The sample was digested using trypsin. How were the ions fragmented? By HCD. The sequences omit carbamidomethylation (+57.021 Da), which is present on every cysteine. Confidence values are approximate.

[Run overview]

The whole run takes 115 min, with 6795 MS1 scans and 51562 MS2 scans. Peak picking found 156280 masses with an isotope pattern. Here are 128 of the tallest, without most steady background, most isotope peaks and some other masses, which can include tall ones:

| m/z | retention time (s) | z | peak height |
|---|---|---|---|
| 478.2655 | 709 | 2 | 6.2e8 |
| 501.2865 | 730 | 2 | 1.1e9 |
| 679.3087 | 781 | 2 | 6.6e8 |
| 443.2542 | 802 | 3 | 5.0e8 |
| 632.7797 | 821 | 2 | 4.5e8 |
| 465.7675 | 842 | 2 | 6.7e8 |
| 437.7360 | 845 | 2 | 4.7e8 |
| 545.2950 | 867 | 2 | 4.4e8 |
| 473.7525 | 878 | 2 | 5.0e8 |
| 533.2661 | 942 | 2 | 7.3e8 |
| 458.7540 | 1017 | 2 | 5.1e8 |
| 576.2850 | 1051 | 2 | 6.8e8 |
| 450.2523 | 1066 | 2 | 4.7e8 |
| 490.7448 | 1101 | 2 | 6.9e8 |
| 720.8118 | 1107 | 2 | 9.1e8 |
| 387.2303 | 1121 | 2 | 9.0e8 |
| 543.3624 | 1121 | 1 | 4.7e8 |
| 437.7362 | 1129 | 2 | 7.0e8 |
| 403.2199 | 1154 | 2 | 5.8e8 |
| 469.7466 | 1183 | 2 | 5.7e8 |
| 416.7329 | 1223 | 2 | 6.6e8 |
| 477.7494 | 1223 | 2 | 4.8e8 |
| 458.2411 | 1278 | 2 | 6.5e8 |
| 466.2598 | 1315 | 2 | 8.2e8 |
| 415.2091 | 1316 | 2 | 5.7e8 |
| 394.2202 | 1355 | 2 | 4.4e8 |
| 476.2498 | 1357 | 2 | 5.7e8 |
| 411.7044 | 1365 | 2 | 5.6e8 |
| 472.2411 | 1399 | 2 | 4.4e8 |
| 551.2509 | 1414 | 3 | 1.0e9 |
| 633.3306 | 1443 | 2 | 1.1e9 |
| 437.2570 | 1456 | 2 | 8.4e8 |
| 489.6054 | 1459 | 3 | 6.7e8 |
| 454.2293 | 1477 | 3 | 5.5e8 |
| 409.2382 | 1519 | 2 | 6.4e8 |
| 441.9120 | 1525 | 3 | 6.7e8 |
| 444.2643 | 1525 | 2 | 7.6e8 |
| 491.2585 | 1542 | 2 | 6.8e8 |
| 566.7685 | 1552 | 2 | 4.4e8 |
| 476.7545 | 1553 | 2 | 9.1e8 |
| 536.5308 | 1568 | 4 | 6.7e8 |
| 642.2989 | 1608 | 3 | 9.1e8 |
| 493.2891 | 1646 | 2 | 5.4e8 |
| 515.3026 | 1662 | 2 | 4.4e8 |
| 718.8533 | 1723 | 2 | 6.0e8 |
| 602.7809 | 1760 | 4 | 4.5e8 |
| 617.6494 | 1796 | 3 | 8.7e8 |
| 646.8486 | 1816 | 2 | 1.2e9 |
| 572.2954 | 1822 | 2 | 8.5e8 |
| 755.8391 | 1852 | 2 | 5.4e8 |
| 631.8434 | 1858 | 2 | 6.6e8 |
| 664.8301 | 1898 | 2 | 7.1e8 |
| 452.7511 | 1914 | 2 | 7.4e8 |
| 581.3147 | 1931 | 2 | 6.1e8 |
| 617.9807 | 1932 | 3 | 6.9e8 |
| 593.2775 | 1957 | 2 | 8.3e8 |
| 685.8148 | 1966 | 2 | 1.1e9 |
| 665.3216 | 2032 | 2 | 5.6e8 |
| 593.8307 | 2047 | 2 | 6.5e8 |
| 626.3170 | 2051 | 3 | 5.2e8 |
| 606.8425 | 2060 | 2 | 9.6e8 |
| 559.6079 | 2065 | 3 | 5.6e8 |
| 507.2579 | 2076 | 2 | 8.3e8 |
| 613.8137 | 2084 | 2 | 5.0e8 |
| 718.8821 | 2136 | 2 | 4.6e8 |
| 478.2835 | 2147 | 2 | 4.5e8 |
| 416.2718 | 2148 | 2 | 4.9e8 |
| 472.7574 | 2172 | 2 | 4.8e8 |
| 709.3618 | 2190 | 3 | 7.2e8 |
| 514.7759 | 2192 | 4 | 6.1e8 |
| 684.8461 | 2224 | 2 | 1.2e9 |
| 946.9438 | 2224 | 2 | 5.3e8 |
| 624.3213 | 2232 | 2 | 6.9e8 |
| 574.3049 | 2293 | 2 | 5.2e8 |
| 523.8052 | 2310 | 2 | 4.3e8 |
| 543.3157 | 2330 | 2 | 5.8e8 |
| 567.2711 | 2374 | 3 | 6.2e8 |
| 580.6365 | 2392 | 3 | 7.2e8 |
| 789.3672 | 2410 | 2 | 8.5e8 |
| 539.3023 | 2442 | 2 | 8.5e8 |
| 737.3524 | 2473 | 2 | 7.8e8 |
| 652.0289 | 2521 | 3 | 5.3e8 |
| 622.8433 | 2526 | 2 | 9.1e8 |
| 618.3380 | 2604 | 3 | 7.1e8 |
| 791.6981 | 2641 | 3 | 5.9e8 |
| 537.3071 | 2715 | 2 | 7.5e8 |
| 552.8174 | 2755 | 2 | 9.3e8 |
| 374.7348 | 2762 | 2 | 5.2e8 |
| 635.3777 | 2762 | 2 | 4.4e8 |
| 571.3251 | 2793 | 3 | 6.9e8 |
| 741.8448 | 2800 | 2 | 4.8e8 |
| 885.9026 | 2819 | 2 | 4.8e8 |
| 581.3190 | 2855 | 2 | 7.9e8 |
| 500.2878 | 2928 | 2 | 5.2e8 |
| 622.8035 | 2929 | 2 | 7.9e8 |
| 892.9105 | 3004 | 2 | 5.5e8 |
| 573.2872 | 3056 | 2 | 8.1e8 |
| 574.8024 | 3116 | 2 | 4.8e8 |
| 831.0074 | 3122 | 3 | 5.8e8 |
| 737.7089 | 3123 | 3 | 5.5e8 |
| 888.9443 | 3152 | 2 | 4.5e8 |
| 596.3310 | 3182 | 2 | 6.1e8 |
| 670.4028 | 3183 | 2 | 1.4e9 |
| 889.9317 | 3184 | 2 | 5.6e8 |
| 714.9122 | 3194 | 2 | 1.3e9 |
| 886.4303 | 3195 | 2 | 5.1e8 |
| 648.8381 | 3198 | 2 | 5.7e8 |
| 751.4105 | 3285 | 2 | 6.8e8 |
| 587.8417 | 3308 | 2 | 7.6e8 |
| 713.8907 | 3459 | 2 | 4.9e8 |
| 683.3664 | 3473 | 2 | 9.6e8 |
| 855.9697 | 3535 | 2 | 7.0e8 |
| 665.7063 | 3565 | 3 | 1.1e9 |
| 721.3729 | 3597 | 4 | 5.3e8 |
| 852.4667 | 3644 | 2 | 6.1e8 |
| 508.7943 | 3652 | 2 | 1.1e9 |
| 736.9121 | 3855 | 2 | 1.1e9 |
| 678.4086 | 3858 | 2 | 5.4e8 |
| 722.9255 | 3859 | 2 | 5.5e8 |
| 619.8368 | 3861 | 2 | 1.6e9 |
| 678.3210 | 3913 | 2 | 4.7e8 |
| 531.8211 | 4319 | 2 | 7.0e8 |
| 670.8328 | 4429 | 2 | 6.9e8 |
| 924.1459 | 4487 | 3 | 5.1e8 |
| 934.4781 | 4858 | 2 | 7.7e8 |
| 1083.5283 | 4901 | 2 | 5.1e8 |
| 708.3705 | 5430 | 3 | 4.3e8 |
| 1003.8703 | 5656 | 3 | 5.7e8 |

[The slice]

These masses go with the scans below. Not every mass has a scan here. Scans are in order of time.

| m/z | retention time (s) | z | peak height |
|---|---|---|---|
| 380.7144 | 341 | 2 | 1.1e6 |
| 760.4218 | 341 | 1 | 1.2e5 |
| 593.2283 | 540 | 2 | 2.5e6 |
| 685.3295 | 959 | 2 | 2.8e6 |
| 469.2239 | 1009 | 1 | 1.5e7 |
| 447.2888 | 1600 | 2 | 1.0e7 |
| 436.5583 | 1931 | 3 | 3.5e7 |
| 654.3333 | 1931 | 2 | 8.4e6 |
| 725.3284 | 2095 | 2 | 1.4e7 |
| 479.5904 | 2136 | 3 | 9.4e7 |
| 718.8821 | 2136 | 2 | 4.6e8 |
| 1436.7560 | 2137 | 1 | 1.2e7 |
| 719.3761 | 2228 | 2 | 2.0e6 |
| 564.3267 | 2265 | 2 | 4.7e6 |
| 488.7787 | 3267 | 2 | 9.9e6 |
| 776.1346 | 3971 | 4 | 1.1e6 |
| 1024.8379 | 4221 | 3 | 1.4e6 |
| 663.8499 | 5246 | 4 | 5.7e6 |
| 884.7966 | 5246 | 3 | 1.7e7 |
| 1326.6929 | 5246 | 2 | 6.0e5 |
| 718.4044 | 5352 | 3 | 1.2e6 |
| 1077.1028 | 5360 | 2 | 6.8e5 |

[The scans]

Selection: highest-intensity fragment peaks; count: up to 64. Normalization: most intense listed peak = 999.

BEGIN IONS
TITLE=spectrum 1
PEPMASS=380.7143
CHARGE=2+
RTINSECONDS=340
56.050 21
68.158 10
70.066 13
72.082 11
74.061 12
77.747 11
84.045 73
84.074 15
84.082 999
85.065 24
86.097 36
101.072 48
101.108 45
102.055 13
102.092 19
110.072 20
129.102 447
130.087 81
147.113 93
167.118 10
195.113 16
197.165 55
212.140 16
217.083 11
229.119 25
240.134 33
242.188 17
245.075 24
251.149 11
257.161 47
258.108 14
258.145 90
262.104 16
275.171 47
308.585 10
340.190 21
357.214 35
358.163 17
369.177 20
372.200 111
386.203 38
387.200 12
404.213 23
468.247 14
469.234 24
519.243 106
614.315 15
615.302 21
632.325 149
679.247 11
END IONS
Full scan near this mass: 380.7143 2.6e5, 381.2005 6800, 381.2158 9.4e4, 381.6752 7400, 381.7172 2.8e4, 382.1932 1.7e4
Fragment annotation: {"y1 +K": 147.113, "y4 +AGE": 404.213, "y5 +D": 519.243, "y6 +I": 632.325, "b2 +KI": 242.188, "b3 +D": 357.214, "b6 +AGE": 614.315, "y1-H2O": 129.102, "y1-NH3": 130.087, "y2-H2O": 258.145, "y4-H2O": 386.203, "y6-NH3": 615.302, "b3-NH3": 340.190, "b5-NH3": 468.247, "a1": 101.108, "precursor-NH3^2": 372.200, "AGE internal": 258.108, "imm E-H2O": 84.045, "imm K-NH3": 84.082, "imm L/I": 86.097, "imm E": 102.055}
Hits:
1) KIDAGEK | 0.98

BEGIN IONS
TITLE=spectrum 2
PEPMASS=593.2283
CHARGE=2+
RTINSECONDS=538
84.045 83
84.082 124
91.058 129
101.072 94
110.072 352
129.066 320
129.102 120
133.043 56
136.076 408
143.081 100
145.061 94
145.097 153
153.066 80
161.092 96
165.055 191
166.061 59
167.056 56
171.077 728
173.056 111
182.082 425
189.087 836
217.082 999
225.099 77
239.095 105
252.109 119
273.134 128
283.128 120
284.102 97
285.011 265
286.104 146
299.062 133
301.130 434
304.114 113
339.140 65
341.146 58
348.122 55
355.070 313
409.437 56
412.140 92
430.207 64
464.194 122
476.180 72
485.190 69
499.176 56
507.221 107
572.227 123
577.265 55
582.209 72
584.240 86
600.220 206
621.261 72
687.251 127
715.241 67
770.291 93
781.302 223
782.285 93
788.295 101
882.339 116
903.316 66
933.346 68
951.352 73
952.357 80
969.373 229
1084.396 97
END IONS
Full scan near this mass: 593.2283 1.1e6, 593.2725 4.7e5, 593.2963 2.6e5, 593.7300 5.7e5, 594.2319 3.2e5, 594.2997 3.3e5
Fragment annotation: {"y1 +Y": 182.082, "y2 +T": 283.128, "y4 +HS": 507.221, "y5 +N": 621.261, "y6 +C": 781.302, "y7 +T": 882.339, "y8 +S": 969.373, "y8^2": 485.190, "y9 +D": 1084.396, "b2 +TD": 217.082, "b3 +S": 304.114, "b8": 903.316, "y8-H2O": 951.352, "y8-NH3": 952.357, "y8-H2O^2": 476.180, "b3-H2O": 286.104, "a2": 189.087, "HS internal": 225.099, "NH internal": 252.109, "NHS internal": 339.140, "CNH internal": 412.140, "imm H": 110.072, "imm C(cam)": 133.043, "imm Y": 136.076}
Hits:
1) TDSTCNHSTY | 0.99

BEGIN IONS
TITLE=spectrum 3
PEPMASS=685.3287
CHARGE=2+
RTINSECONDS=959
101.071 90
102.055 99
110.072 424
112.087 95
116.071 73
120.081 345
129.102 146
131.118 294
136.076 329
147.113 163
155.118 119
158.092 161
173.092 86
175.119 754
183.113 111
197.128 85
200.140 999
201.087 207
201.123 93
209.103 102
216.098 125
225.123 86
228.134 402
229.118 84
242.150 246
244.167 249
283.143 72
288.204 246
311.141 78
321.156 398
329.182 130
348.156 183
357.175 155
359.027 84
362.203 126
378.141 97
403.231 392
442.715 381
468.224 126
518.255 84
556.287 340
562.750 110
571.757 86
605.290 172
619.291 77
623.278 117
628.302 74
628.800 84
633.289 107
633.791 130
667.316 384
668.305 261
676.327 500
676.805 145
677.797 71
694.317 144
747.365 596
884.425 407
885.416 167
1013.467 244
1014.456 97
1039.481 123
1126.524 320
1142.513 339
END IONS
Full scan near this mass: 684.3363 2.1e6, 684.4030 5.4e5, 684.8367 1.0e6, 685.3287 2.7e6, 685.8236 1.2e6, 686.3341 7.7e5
Fragment annotation: {"y1 +R": 175.119, "y3 +VE": 403.231, "y4 +D": 518.255, "y5 +S": 605.290, "y6 +A": 676.327, "y7 +A": 747.365, "y8 +H": 884.425, "y8^2": 442.715, "y9 +E": 1013.467, "y10 +E": 1142.513, "y10^2": 571.757, "y11^2 +I": 628.302, "b2 +NI": 228.134, "b3 +E": 357.175, "b5 +EH": 623.278, "b6 +A": 694.317, "y1-NH3": 158.092, "y10-H2O^2": 562.750, "y11-H2O^2": 619.291, "a2": 200.140, "a3": 329.182, "precursor-NH3^2": 676.805, "VE-CO internal": 201.123, "HA internal": 209.103, "VE internal": 229.118, "imm E": 102.055, "imm H": 110.072, "imm R-NH3": 112.087, "y11^2+i": 628.800}
Hits:
1) NIEEHAASDVER | 0.90

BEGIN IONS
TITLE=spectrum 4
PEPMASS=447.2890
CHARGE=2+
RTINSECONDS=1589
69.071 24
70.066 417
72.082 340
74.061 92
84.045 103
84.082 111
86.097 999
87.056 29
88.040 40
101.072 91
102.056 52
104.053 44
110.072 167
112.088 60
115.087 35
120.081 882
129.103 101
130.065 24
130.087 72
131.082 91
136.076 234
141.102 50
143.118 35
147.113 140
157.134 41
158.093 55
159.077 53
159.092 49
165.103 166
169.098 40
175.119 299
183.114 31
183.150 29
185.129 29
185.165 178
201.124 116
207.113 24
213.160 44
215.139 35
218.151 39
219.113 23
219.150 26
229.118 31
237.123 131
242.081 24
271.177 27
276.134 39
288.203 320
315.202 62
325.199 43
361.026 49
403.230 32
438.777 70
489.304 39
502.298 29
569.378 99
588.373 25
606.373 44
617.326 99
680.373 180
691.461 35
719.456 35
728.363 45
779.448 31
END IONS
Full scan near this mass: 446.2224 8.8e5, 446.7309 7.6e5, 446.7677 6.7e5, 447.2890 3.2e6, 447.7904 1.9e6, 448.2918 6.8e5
Fragment annotation: {"y1 +R": 175.119, "y2 +L": 288.203, "y5 +PIA": 569.378, "b2 +PA": 169.098, "b3 +R": 325.199, "b6 +PIA": 606.373, "b7 +L": 719.456, "y1-NH3": 158.093, "y2-NH3": 271.177, "a2": 141.102, "a7": 691.461, "precursor-NH3^2": 438.777, "imm P": 70.066, "imm L/I": 86.097, "imm R-NH3": 112.088}
Hits:
1) PARPIALR | 0.85

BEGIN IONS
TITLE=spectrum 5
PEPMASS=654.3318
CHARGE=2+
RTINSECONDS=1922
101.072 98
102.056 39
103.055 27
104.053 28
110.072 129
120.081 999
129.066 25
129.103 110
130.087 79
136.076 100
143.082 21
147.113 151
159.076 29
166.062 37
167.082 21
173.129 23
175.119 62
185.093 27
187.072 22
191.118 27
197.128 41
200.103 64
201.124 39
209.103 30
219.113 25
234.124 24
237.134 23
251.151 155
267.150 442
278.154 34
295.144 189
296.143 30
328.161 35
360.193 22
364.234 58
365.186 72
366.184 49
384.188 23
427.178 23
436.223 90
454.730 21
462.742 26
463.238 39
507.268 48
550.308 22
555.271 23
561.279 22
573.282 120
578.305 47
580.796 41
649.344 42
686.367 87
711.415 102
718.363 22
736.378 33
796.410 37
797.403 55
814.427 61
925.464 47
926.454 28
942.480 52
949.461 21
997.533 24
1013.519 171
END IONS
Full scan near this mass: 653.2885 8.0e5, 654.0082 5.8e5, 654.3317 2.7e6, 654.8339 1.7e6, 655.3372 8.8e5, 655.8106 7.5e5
Fragment annotation: {"y1 +K": 147.113, "y2 +M": 278.154, "y3 +S": 365.186, "y4 +A": 436.223, "y5 +H": 573.282, "y6 +L": 686.367, "y7 +Q": 814.427, "y8 +Q": 942.480, "y9 +A": 1013.519, "y9^2": 507.268, "y10^2 +F": 580.796, "b2 +FF": 295.144, "b3 +A": 366.184, "y1-H2O": 129.103, "y1-NH3": 130.087, "y5-H2O": 555.271, "y7-H2O": 796.410, "y7-NH3": 797.403, "y8-H2O^2": 462.742, "b6-NH3": 718.363, "b8-H2O": 925.464, "b8-NH3": 926.454, "b8-H2O^2": 463.238, "a2": 267.150, "AS internal": 159.076, "FA-CO internal": 191.118, "AQ internal": 200.103, "HA internal": 209.103, "FA internal": 219.113, "LH internal": 251.151, "AQQ internal": 328.161, "HASM internal": 427.178, "imm Q": 101.072, "imm M": 104.053, "imm H": 110.072, "imm F": 120.081}
Hits:
1) FFAQQLHASMK | 0.99

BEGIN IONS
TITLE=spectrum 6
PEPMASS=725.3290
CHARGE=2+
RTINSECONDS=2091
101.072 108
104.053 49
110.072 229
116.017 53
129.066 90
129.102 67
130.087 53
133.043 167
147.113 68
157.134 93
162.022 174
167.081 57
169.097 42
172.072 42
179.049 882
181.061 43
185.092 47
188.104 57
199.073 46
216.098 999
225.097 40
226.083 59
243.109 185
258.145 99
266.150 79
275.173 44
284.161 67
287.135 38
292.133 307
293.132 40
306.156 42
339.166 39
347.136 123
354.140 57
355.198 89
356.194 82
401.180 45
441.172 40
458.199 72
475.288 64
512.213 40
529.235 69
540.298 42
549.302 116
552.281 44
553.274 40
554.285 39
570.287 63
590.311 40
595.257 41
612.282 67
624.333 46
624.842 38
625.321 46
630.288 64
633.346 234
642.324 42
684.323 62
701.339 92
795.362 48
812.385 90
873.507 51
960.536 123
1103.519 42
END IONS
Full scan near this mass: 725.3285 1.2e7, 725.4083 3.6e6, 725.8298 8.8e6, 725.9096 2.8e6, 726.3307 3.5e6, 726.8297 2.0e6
Fragment annotation: {"y1 +C": 179.049, "y2 +L": 292.133, "y10": 1103.519, "b2 +TN": 216.098, "b3 +M": 347.136, "b6 +PSV": 630.288, "b7 +A": 701.339, "b2-NH3": 199.073, "b6-H2O": 612.282, "a2": 188.104, "PS-H2O internal": 167.081, "PS internal": 185.092, "QN internal": 243.109, "SVA internal": 258.145, "PSV-H2O internal": 266.150, "PSV internal": 284.161, "ASQ internal": 287.135, "PSVA internal": 355.198, "NQL internal": 356.194, "ASQN internal": 401.180, "SQNQ internal": 458.199, "PSVASQ internal": 570.287, "imm Q": 101.072, "imm M": 104.053, "imm C(cam)": 133.043}
Hits:
1) TNMPSVASQNQLC | 0.99

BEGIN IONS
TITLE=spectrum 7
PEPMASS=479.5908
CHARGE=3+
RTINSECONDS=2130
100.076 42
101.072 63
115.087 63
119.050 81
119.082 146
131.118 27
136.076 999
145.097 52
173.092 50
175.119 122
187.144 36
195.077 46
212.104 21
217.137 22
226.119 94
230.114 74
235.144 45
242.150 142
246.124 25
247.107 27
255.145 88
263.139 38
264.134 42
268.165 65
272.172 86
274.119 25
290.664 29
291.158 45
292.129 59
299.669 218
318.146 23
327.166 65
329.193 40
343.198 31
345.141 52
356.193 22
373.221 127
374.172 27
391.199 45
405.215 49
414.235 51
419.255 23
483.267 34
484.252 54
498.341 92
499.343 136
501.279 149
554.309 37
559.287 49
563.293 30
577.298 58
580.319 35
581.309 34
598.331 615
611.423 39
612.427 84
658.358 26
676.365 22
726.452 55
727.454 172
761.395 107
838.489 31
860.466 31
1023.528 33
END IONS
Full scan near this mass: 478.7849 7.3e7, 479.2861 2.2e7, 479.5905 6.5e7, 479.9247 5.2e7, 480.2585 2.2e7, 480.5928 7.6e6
Fragment annotation: {"y1 +R": 175.119, "y2 +P": 272.172, "y3 +T": 373.221, "y4 +Q": 501.279, "y5 +P": 598.331, "y5^2": 299.669, "y6 +Y": 761.395, "y7 +V": 860.466, "y8 +Y": 1023.528, "b2 +AT": 173.092, "b4 +IQ": 414.235, "b5 +Y": 577.298, "b6 +V": 676.365, "y2-NH3": 255.145, "y3-NH3": 356.193, "y4-H2O": 483.267, "y4-NH3": 484.252, "y5-H2O": 580.319, "y5-NH3": 581.309, "y5-H2O^2": 290.664, "y5-NH3^2": 291.158, "b3-H2O": 268.165, "b5-H2O": 559.287, "b6-H2O": 658.358, "a2": 145.097, "QT-H2O internal": 212.104, "PQ internal": 226.119, "QT internal": 230.114, "YV-CO internal": 235.144, "IQ internal": 242.150, "YV internal": 263.139, "QY-CO internal": 264.134, "QY internal": 292.129, "PQT internal": 327.166, "TIQ internal": 343.198, "QYV internal": 391.199, "IQY internal": 405.215, "imm Q": 101.072, "imm Y": 136.076}
Hits:
1) ATIQYVYPQTPR | 0.99

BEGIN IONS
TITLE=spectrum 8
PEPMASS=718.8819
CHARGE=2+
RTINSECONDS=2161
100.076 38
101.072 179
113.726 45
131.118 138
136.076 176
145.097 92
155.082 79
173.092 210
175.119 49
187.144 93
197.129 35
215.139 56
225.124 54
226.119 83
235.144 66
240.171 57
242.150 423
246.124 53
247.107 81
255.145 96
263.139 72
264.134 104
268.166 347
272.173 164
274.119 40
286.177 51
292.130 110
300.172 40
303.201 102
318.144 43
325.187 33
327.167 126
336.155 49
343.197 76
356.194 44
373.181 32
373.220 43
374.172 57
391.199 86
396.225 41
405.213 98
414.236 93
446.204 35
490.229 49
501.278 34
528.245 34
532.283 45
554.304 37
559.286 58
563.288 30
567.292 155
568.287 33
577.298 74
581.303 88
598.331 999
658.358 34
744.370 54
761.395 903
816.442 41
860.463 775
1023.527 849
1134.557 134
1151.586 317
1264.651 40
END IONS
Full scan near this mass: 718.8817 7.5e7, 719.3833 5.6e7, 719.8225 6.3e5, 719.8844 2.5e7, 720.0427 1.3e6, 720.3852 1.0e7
The same neutral mass as scan 7, in a different charge state. The peaks in common include that scan's y1, y2, y3, y4, y5, y6, y7 and y8.
Fragment annotation: {"y1 +R": 175.119, "y2 +P": 272.173, "y3 +T": 373.220, "y4 +Q": 501.278, "y5 +P": 598.331, "y6 +Y": 761.395, "y7 +V": 860.463, "y8 +Y": 1023.527, "y9 +Q": 1151.586, "b2 +AT": 173.092, "b3 +I": 286.177, "b4 +Q": 414.236, "b5 +Y": 577.298, "y2-NH3": 255.145, "y3-NH3": 356.194, "y5-NH3": 581.303, "y6-NH3": 744.370, "y9-NH3": 1134.557, "y9-H2O^2": 567.292, "b2-H2O": 155.082, "b3-H2O": 268.166, "b4-H2O": 396.225, "b5-H2O": 559.286, "b6-H2O": 658.358, "a2": 145.097, "TI-CO internal": 187.144, "TI-H2O internal": 197.129, "TI internal": 215.139, "PQ internal": 226.119, "YV-CO internal": 235.144, "IQ internal": 242.150, "YV internal": 263.139, "QY-CO internal": 264.134, "QY internal": 292.130, "TIQ-H2O internal": 325.187, "PQT internal": 327.167, "TIQ internal": 343.197, "QYV internal": 391.199, "IQY internal": 405.213, "YPQT internal": 490.229, "imm Q": 101.072, "imm Y": 136.076}
Hits:
1) ATIQYVYPQTPR | 0.99

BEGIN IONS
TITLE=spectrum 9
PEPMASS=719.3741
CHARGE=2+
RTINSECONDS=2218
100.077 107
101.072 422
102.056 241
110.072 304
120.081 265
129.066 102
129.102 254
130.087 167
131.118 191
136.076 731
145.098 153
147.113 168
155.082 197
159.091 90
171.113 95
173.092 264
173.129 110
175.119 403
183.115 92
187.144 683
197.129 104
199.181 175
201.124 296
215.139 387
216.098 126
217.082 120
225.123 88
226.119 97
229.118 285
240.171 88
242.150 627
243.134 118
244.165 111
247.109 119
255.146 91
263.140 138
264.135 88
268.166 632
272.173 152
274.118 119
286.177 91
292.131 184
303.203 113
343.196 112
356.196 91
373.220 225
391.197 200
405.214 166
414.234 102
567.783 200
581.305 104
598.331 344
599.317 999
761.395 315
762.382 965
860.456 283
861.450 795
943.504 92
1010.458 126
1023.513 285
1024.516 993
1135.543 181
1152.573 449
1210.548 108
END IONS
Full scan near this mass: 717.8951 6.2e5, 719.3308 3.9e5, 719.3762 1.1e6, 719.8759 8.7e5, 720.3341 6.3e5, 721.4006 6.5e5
Compared with scan 7, the neutral mass is about 0.98 Da heavier. Recurring here: scan 7's b2, b4, y1, y2 and y3. Shifted by that mass: that scan's y5 to 599.317, y6 to 762.382, y7 to 861.450, y8 to 1024.516.
Fragment annotation: {"y1 +R": 175.119, "y2 +P": 272.173, "y3 +T": 373.220, "y5 +PQ(deam)": 599.317, "y6 +Y": 762.382, "y7 +V": 861.450, "y8 +Y": 1024.516, "y9 +Q": 1152.573, "b2 +AT": 173.092, "b3 +I": 286.177, "b4 +Q": 414.234, "y2-NH3": 255.146, "y3-NH3": 356.196, "y5-H2O": 581.305, "y9-NH3": 1135.543, "y9-H2O^2": 567.783, "b2-H2O": 155.082, "b3-H2O": 268.166, "a2": 145.098, "TI-CO internal": 187.144, "TI-H2O internal": 197.129, "TI internal": 215.139, "IQ internal": 242.150, "YV internal": 263.140, "QY-CO internal": 264.135, "QY internal": 292.131, "TIQ internal": 343.196, "QYV internal": 391.197, "IQY internal": 405.214, "imm Q": 101.072, "imm Y": 136.076}
Hits:
1) ATIQYVYPQ(deam)TPR | 0.98

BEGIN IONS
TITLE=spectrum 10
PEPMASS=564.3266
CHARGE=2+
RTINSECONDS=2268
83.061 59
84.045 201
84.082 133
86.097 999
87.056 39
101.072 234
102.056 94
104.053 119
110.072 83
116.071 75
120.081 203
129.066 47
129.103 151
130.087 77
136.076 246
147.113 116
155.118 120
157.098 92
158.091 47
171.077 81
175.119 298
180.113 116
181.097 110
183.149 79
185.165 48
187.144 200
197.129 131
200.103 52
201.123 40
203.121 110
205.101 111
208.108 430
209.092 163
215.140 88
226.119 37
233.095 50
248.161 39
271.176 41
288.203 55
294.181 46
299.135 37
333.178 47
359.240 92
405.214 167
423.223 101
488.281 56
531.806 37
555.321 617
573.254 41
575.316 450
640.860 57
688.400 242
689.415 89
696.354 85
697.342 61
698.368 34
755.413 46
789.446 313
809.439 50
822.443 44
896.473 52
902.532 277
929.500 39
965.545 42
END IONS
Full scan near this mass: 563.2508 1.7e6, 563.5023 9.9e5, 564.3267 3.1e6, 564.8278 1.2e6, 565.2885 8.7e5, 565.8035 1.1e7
Fragment annotation: {"y1 +R": 175.119, "y2 +I": 288.203, "y3 +A": 359.240, "y4 +E": 488.281, "y5 +S": 575.316, "y6 +L": 688.400, "y7 +T": 789.446, "y8 +I": 902.532, "b2 +QP": 226.119, "y1-NH3": 158.091, "y2-NH3": 271.176, "b2-H2O": 208.108, "b2-NH3": 209.092, "b4-NH3": 423.223, "b8-H2O": 822.443, "a1": 101.072, "precursor-H2O^2": 555.321, "IT-CO internal": 187.144, "IT-H2O internal": 197.129, "LS internal": 201.123, "IT internal": 215.140, "imm E-H2O": 84.045, "imm L/I": 86.097, "imm E": 102.056}
Hits:
1) QPITLSEAIR | 0.99

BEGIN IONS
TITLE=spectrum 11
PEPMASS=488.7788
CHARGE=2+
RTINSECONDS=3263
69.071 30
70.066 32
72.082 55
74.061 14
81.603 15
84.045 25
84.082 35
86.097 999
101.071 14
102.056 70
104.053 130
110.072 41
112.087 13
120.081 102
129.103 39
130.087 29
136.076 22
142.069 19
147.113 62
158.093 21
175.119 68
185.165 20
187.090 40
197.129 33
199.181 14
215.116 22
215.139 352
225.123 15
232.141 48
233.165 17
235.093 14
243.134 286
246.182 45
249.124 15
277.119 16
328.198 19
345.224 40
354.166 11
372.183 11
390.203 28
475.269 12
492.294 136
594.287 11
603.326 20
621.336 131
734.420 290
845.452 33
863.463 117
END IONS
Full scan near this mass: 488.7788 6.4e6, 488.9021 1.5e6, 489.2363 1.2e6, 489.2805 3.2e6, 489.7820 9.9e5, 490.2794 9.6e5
Fragment annotation: {"y1 +R": 175.119, "y2 +G": 232.141, "y3 +L": 345.224, "y4 +F": 492.294, "y5 +E": 621.336, "y6 +L": 734.420, "y7 +E": 863.463, "b2 +IE": 243.134, "y1-NH3": 158.093, "y2-NH3": 215.116, "y3-NH3": 328.198, "y4-NH3": 475.269, "y5-H2O": 603.326, "y7-H2O": 845.452, "b2-H2O": 225.123, "a2": 215.139, "EF-CO internal": 249.124, "EF internal": 277.119, "LEF internal": 390.203, "imm E-H2O": 84.045, "imm L/I": 86.097, "imm E": 102.056, "imm R-NH3": 112.087, "imm F": 120.081}
Hits:
1) IELEFLGR | 0.99

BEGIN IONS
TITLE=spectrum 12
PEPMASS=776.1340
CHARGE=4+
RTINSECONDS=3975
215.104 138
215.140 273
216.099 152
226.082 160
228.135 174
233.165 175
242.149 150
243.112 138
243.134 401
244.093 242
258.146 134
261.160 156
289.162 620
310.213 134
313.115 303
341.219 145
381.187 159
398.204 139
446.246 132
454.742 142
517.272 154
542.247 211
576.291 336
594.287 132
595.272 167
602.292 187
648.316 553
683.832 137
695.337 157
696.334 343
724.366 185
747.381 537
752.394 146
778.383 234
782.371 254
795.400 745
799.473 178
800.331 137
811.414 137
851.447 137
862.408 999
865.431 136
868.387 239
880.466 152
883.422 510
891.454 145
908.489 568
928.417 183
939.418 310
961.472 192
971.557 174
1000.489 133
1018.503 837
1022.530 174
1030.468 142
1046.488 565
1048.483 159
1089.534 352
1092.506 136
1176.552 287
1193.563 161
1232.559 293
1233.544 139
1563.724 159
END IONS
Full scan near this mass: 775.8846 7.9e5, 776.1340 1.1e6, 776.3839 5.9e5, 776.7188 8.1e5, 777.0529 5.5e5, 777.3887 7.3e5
Fragment annotation: {"y5": 594.287, "y6 +T": 695.337, "y7 +S": 782.371, "y8 +T": 883.422, "y9 +Y": 1046.488, "y10 +W": 1232.559, "b2 +IE": 243.134, "y5-H2O": 576.291, "b5-H2O": 542.247, "b7-H2O": 752.394, "b8-H2O": 851.447, "a2": 215.140, "PLV internal": 310.213, "VLQ internal": 341.219, "y6+i": 696.334}
Hits:
1) IEDTTPLVVLQGNSASNQWYTSTTNTMK as its M+2 isotope | 0.85

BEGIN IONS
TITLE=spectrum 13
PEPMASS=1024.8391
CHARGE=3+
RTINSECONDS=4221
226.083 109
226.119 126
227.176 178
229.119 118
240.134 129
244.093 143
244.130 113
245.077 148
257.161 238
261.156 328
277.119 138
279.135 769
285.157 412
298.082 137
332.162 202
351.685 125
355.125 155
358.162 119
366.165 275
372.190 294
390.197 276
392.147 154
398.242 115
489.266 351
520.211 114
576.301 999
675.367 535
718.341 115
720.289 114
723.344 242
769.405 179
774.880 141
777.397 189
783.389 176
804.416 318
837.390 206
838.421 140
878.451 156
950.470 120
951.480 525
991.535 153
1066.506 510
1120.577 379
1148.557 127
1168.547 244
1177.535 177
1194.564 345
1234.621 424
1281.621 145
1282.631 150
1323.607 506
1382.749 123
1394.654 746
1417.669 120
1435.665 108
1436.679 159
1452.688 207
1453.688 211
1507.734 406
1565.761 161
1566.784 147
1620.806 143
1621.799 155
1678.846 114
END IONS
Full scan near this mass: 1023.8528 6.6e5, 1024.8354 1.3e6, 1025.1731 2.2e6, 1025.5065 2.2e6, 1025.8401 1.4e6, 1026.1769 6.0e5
Fragment annotation: {"y2 +NK": 261.156, "y3 +E": 390.197, "y4 +V": 489.266, "y5 +S": 576.301, "y6 +V": 675.367, "y7 +E": 804.416, "y8 +F": 951.480, "y9 +D": 1066.506, "y10 +Q": 1194.564, "y11 +E": 1323.607, "y12 +A": 1394.654, "y13 +L": 1507.734, "y14 +L": 1620.806, "y19^2": 1148.557, "b3 +GNI": 285.157, "b4 +L": 398.242, "b7 +NQH": 777.397, "b8 +T": 878.451, "b9 +L": 991.535, "b10 +E": 1120.577, "b11 +N": 1234.621, "b12 +W(diox)": 1452.688, "b13 +L": 1565.761, "b13^2": 783.389, "b14 +L": 1678.846, "y2-NH3": 244.130, "y3-H2O": 372.190, "y10-NH3": 1177.535, "b12-NH3": 1435.665, "b12-NH3^2": 718.341, "b13-NH3^2": 774.880, "a3": 257.161, "EN-H2O internal": 226.083, "IL internal": 227.176, "EV internal": 229.119, "EN internal": 244.093, "FE internal": 277.119, "W(diox)L internal": 332.162, "DFE internal": 392.147, "b12-NH3+i": 1436.679, "b12+i": 1453.688, "y14+i": 1621.799}
Hits:
1) GNILNQHTLENW(diox)LLAEQDFEVSVENK | 0.90

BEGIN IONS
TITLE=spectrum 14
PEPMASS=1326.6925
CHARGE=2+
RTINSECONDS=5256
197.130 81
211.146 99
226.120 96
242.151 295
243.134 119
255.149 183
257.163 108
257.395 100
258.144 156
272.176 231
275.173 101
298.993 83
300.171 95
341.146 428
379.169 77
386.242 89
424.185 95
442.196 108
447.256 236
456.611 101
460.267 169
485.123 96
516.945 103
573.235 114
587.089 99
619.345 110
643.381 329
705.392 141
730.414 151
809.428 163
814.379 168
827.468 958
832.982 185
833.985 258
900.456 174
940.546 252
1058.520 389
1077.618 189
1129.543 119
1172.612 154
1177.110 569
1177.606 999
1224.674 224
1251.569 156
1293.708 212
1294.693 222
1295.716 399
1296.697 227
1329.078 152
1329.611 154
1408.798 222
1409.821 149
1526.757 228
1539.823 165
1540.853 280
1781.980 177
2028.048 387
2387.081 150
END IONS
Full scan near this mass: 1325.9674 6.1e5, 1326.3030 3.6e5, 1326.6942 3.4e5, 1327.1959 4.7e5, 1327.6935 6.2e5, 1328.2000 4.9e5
Fragment annotation: {"y2 +QK": 275.173, "y4 +TA": 447.256, "y6 +PV": 643.381, "y7 +S": 730.414, "y8 +P": 827.468, "y9 +L": 940.546, "y10 +H": 1077.618, "y11 +F": 1224.674, "y12 +A": 1295.716, "y13 +I": 1408.798, "y14 +M": 1539.823, "y22^2": 1177.110, "b2 +WL": 300.171, "y2-H2O": 257.163, "y2-NH3": 258.144, "a2": 272.176, "PAG internal": 226.120, "PAGD internal": 341.146, "PAGDT internal": 442.196, "PAGDTM internal": 573.235, "y22^2+i": 1177.606}
Hits:
1) WLPAGDTMLQMIAFHLPSPVTAQK | 0.99

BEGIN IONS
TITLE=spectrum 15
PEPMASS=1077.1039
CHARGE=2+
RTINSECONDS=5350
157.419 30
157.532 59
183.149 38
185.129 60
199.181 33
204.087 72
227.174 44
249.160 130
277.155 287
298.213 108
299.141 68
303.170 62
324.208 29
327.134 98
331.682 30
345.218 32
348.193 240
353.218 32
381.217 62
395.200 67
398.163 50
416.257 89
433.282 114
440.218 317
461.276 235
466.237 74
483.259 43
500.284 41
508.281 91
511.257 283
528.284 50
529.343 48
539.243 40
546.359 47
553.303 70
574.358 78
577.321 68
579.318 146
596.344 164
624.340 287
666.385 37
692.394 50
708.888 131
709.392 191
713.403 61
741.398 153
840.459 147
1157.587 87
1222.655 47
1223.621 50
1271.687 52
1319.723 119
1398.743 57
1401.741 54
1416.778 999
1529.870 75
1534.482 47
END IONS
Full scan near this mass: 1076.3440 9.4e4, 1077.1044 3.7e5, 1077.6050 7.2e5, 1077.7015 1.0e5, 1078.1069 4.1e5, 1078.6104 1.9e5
Fragment annotation: {"y5": 577.321, "y11": 1222.655, "y12 +P": 1319.723, "y13 +P": 1416.778, "y13^2": 708.888, "y14 +L": 1529.870, "b2 +LY": 277.155, "b3 +Y": 440.218, "b4 +L": 553.303, "b5 +A": 624.340, "a2": 249.160, "a5": 596.344, "LA internal": 185.129, "LAL internal": 298.213, "YY-CO internal": 299.141, "YY internal": 327.134, "YLA internal": 348.193, "PPSV internal": 381.217, "YLAL internal": 461.276, "YYLA internal": 511.257, "PPSVF internal": 528.284, "y13^2+i": 709.392}
Hits:
1) LYYLALPPSVFNVVSTELK | 0.90

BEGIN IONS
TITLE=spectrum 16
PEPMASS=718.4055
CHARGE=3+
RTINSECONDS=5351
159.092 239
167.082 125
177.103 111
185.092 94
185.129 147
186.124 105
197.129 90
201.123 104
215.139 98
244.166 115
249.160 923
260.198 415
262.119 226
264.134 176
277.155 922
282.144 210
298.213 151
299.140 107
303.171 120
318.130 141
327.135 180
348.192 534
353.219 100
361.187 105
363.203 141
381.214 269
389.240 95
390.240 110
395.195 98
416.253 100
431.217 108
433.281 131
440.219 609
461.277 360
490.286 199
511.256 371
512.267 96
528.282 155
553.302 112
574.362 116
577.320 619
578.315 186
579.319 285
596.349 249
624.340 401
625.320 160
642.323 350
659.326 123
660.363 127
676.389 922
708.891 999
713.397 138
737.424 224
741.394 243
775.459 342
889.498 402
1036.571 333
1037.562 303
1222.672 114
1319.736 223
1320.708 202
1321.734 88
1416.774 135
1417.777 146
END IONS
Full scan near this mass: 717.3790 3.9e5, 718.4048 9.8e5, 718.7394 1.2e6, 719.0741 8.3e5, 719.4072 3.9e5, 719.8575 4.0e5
Same neutral mass as scan 15, at another charge and at about the same time. Recurring here: scan 15's b2, b3, b4, b5, y5, y11, y13 and y13^2.
Fragment annotation: {"y2 +LK": 260.198, "y3 +E": 389.240, "y4 +T": 490.286, "y5 +S": 577.320, "y6 +V": 676.389, "y7 +V": 775.459, "y8 +N": 889.498, "y9 +F": 1036.571, "y11 +SV": 1222.672, "y12^2 +P": 660.363, "y13 +P": 1416.774, "y13^2": 708.891, "b2 +LY": 277.155, "b3 +Y": 440.219, "b4 +L": 553.302, "b5 +A": 624.340, "b6 +L": 737.424, "a2": 249.160, "a5": 596.349, "PS-H2O internal": 167.082, "PS internal": 185.092, "LA internal": 185.129, "FN internal": 262.119, "PPS-H2O internal": 264.134, "PPS internal": 282.144, "LAL internal": 298.213, "YY-CO internal": 299.140, "STE internal": 318.130, "YY internal": 327.135, "YLA internal": 348.192, "VFN internal": 361.187, "PPSV internal": 381.214, "STEL internal": 431.217, "YLAL internal": 461.277, "YYLA internal": 511.256, "PPSVF internal": 528.282, "PPSVFN internal": 642.323, "y13+i": 1417.777}
Hits:
1) LYYLALPPSVFNVVSTELK | 0.99

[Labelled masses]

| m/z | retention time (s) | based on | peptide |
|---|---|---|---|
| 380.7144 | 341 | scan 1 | KIDAGEK |
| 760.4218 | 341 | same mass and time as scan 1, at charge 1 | KIDAGEK |
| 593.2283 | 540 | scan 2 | TDSTCNHSTY |
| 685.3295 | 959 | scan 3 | NIEEHAASDVER |
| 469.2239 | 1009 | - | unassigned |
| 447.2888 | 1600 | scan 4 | PARPIALR |
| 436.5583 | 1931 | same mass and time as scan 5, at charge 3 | FFAQQLHASMK |
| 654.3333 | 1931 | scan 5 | FFAQQLHASMK |
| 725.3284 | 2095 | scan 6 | TNMPSVASQNQLC |
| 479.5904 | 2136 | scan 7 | ATIQYVYPQTPR |
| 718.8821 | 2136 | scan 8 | ATIQYVYPQTPR |
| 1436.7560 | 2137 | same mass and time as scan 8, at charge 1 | ATIQYVYPQTPR |
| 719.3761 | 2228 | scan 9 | ATIQYVYPQ(deam)TPR |
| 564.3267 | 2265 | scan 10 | QPITLSEAIR |
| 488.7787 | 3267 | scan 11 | IELEFLGR |
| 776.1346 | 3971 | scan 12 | IEDTTPLVVLQGNSASNQWYTSTTNTMK as its M+2 isotope |
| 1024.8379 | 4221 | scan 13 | GNILNQHTLENW(diox)LLAEQDFEVSVENK |
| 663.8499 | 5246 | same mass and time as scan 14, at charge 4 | WLPAGDTMLQMIAFHLPSPVTAQK |
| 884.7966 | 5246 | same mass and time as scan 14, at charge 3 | WLPAGDTMLQMIAFHLPSPVTAQK |
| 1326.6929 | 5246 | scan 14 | WLPAGDTMLQMIAFHLPSPVTAQK |
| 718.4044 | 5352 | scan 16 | LYYLALPPSVFNVVSTELK |
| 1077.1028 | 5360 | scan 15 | LYYLALPPSVFNVVSTELK |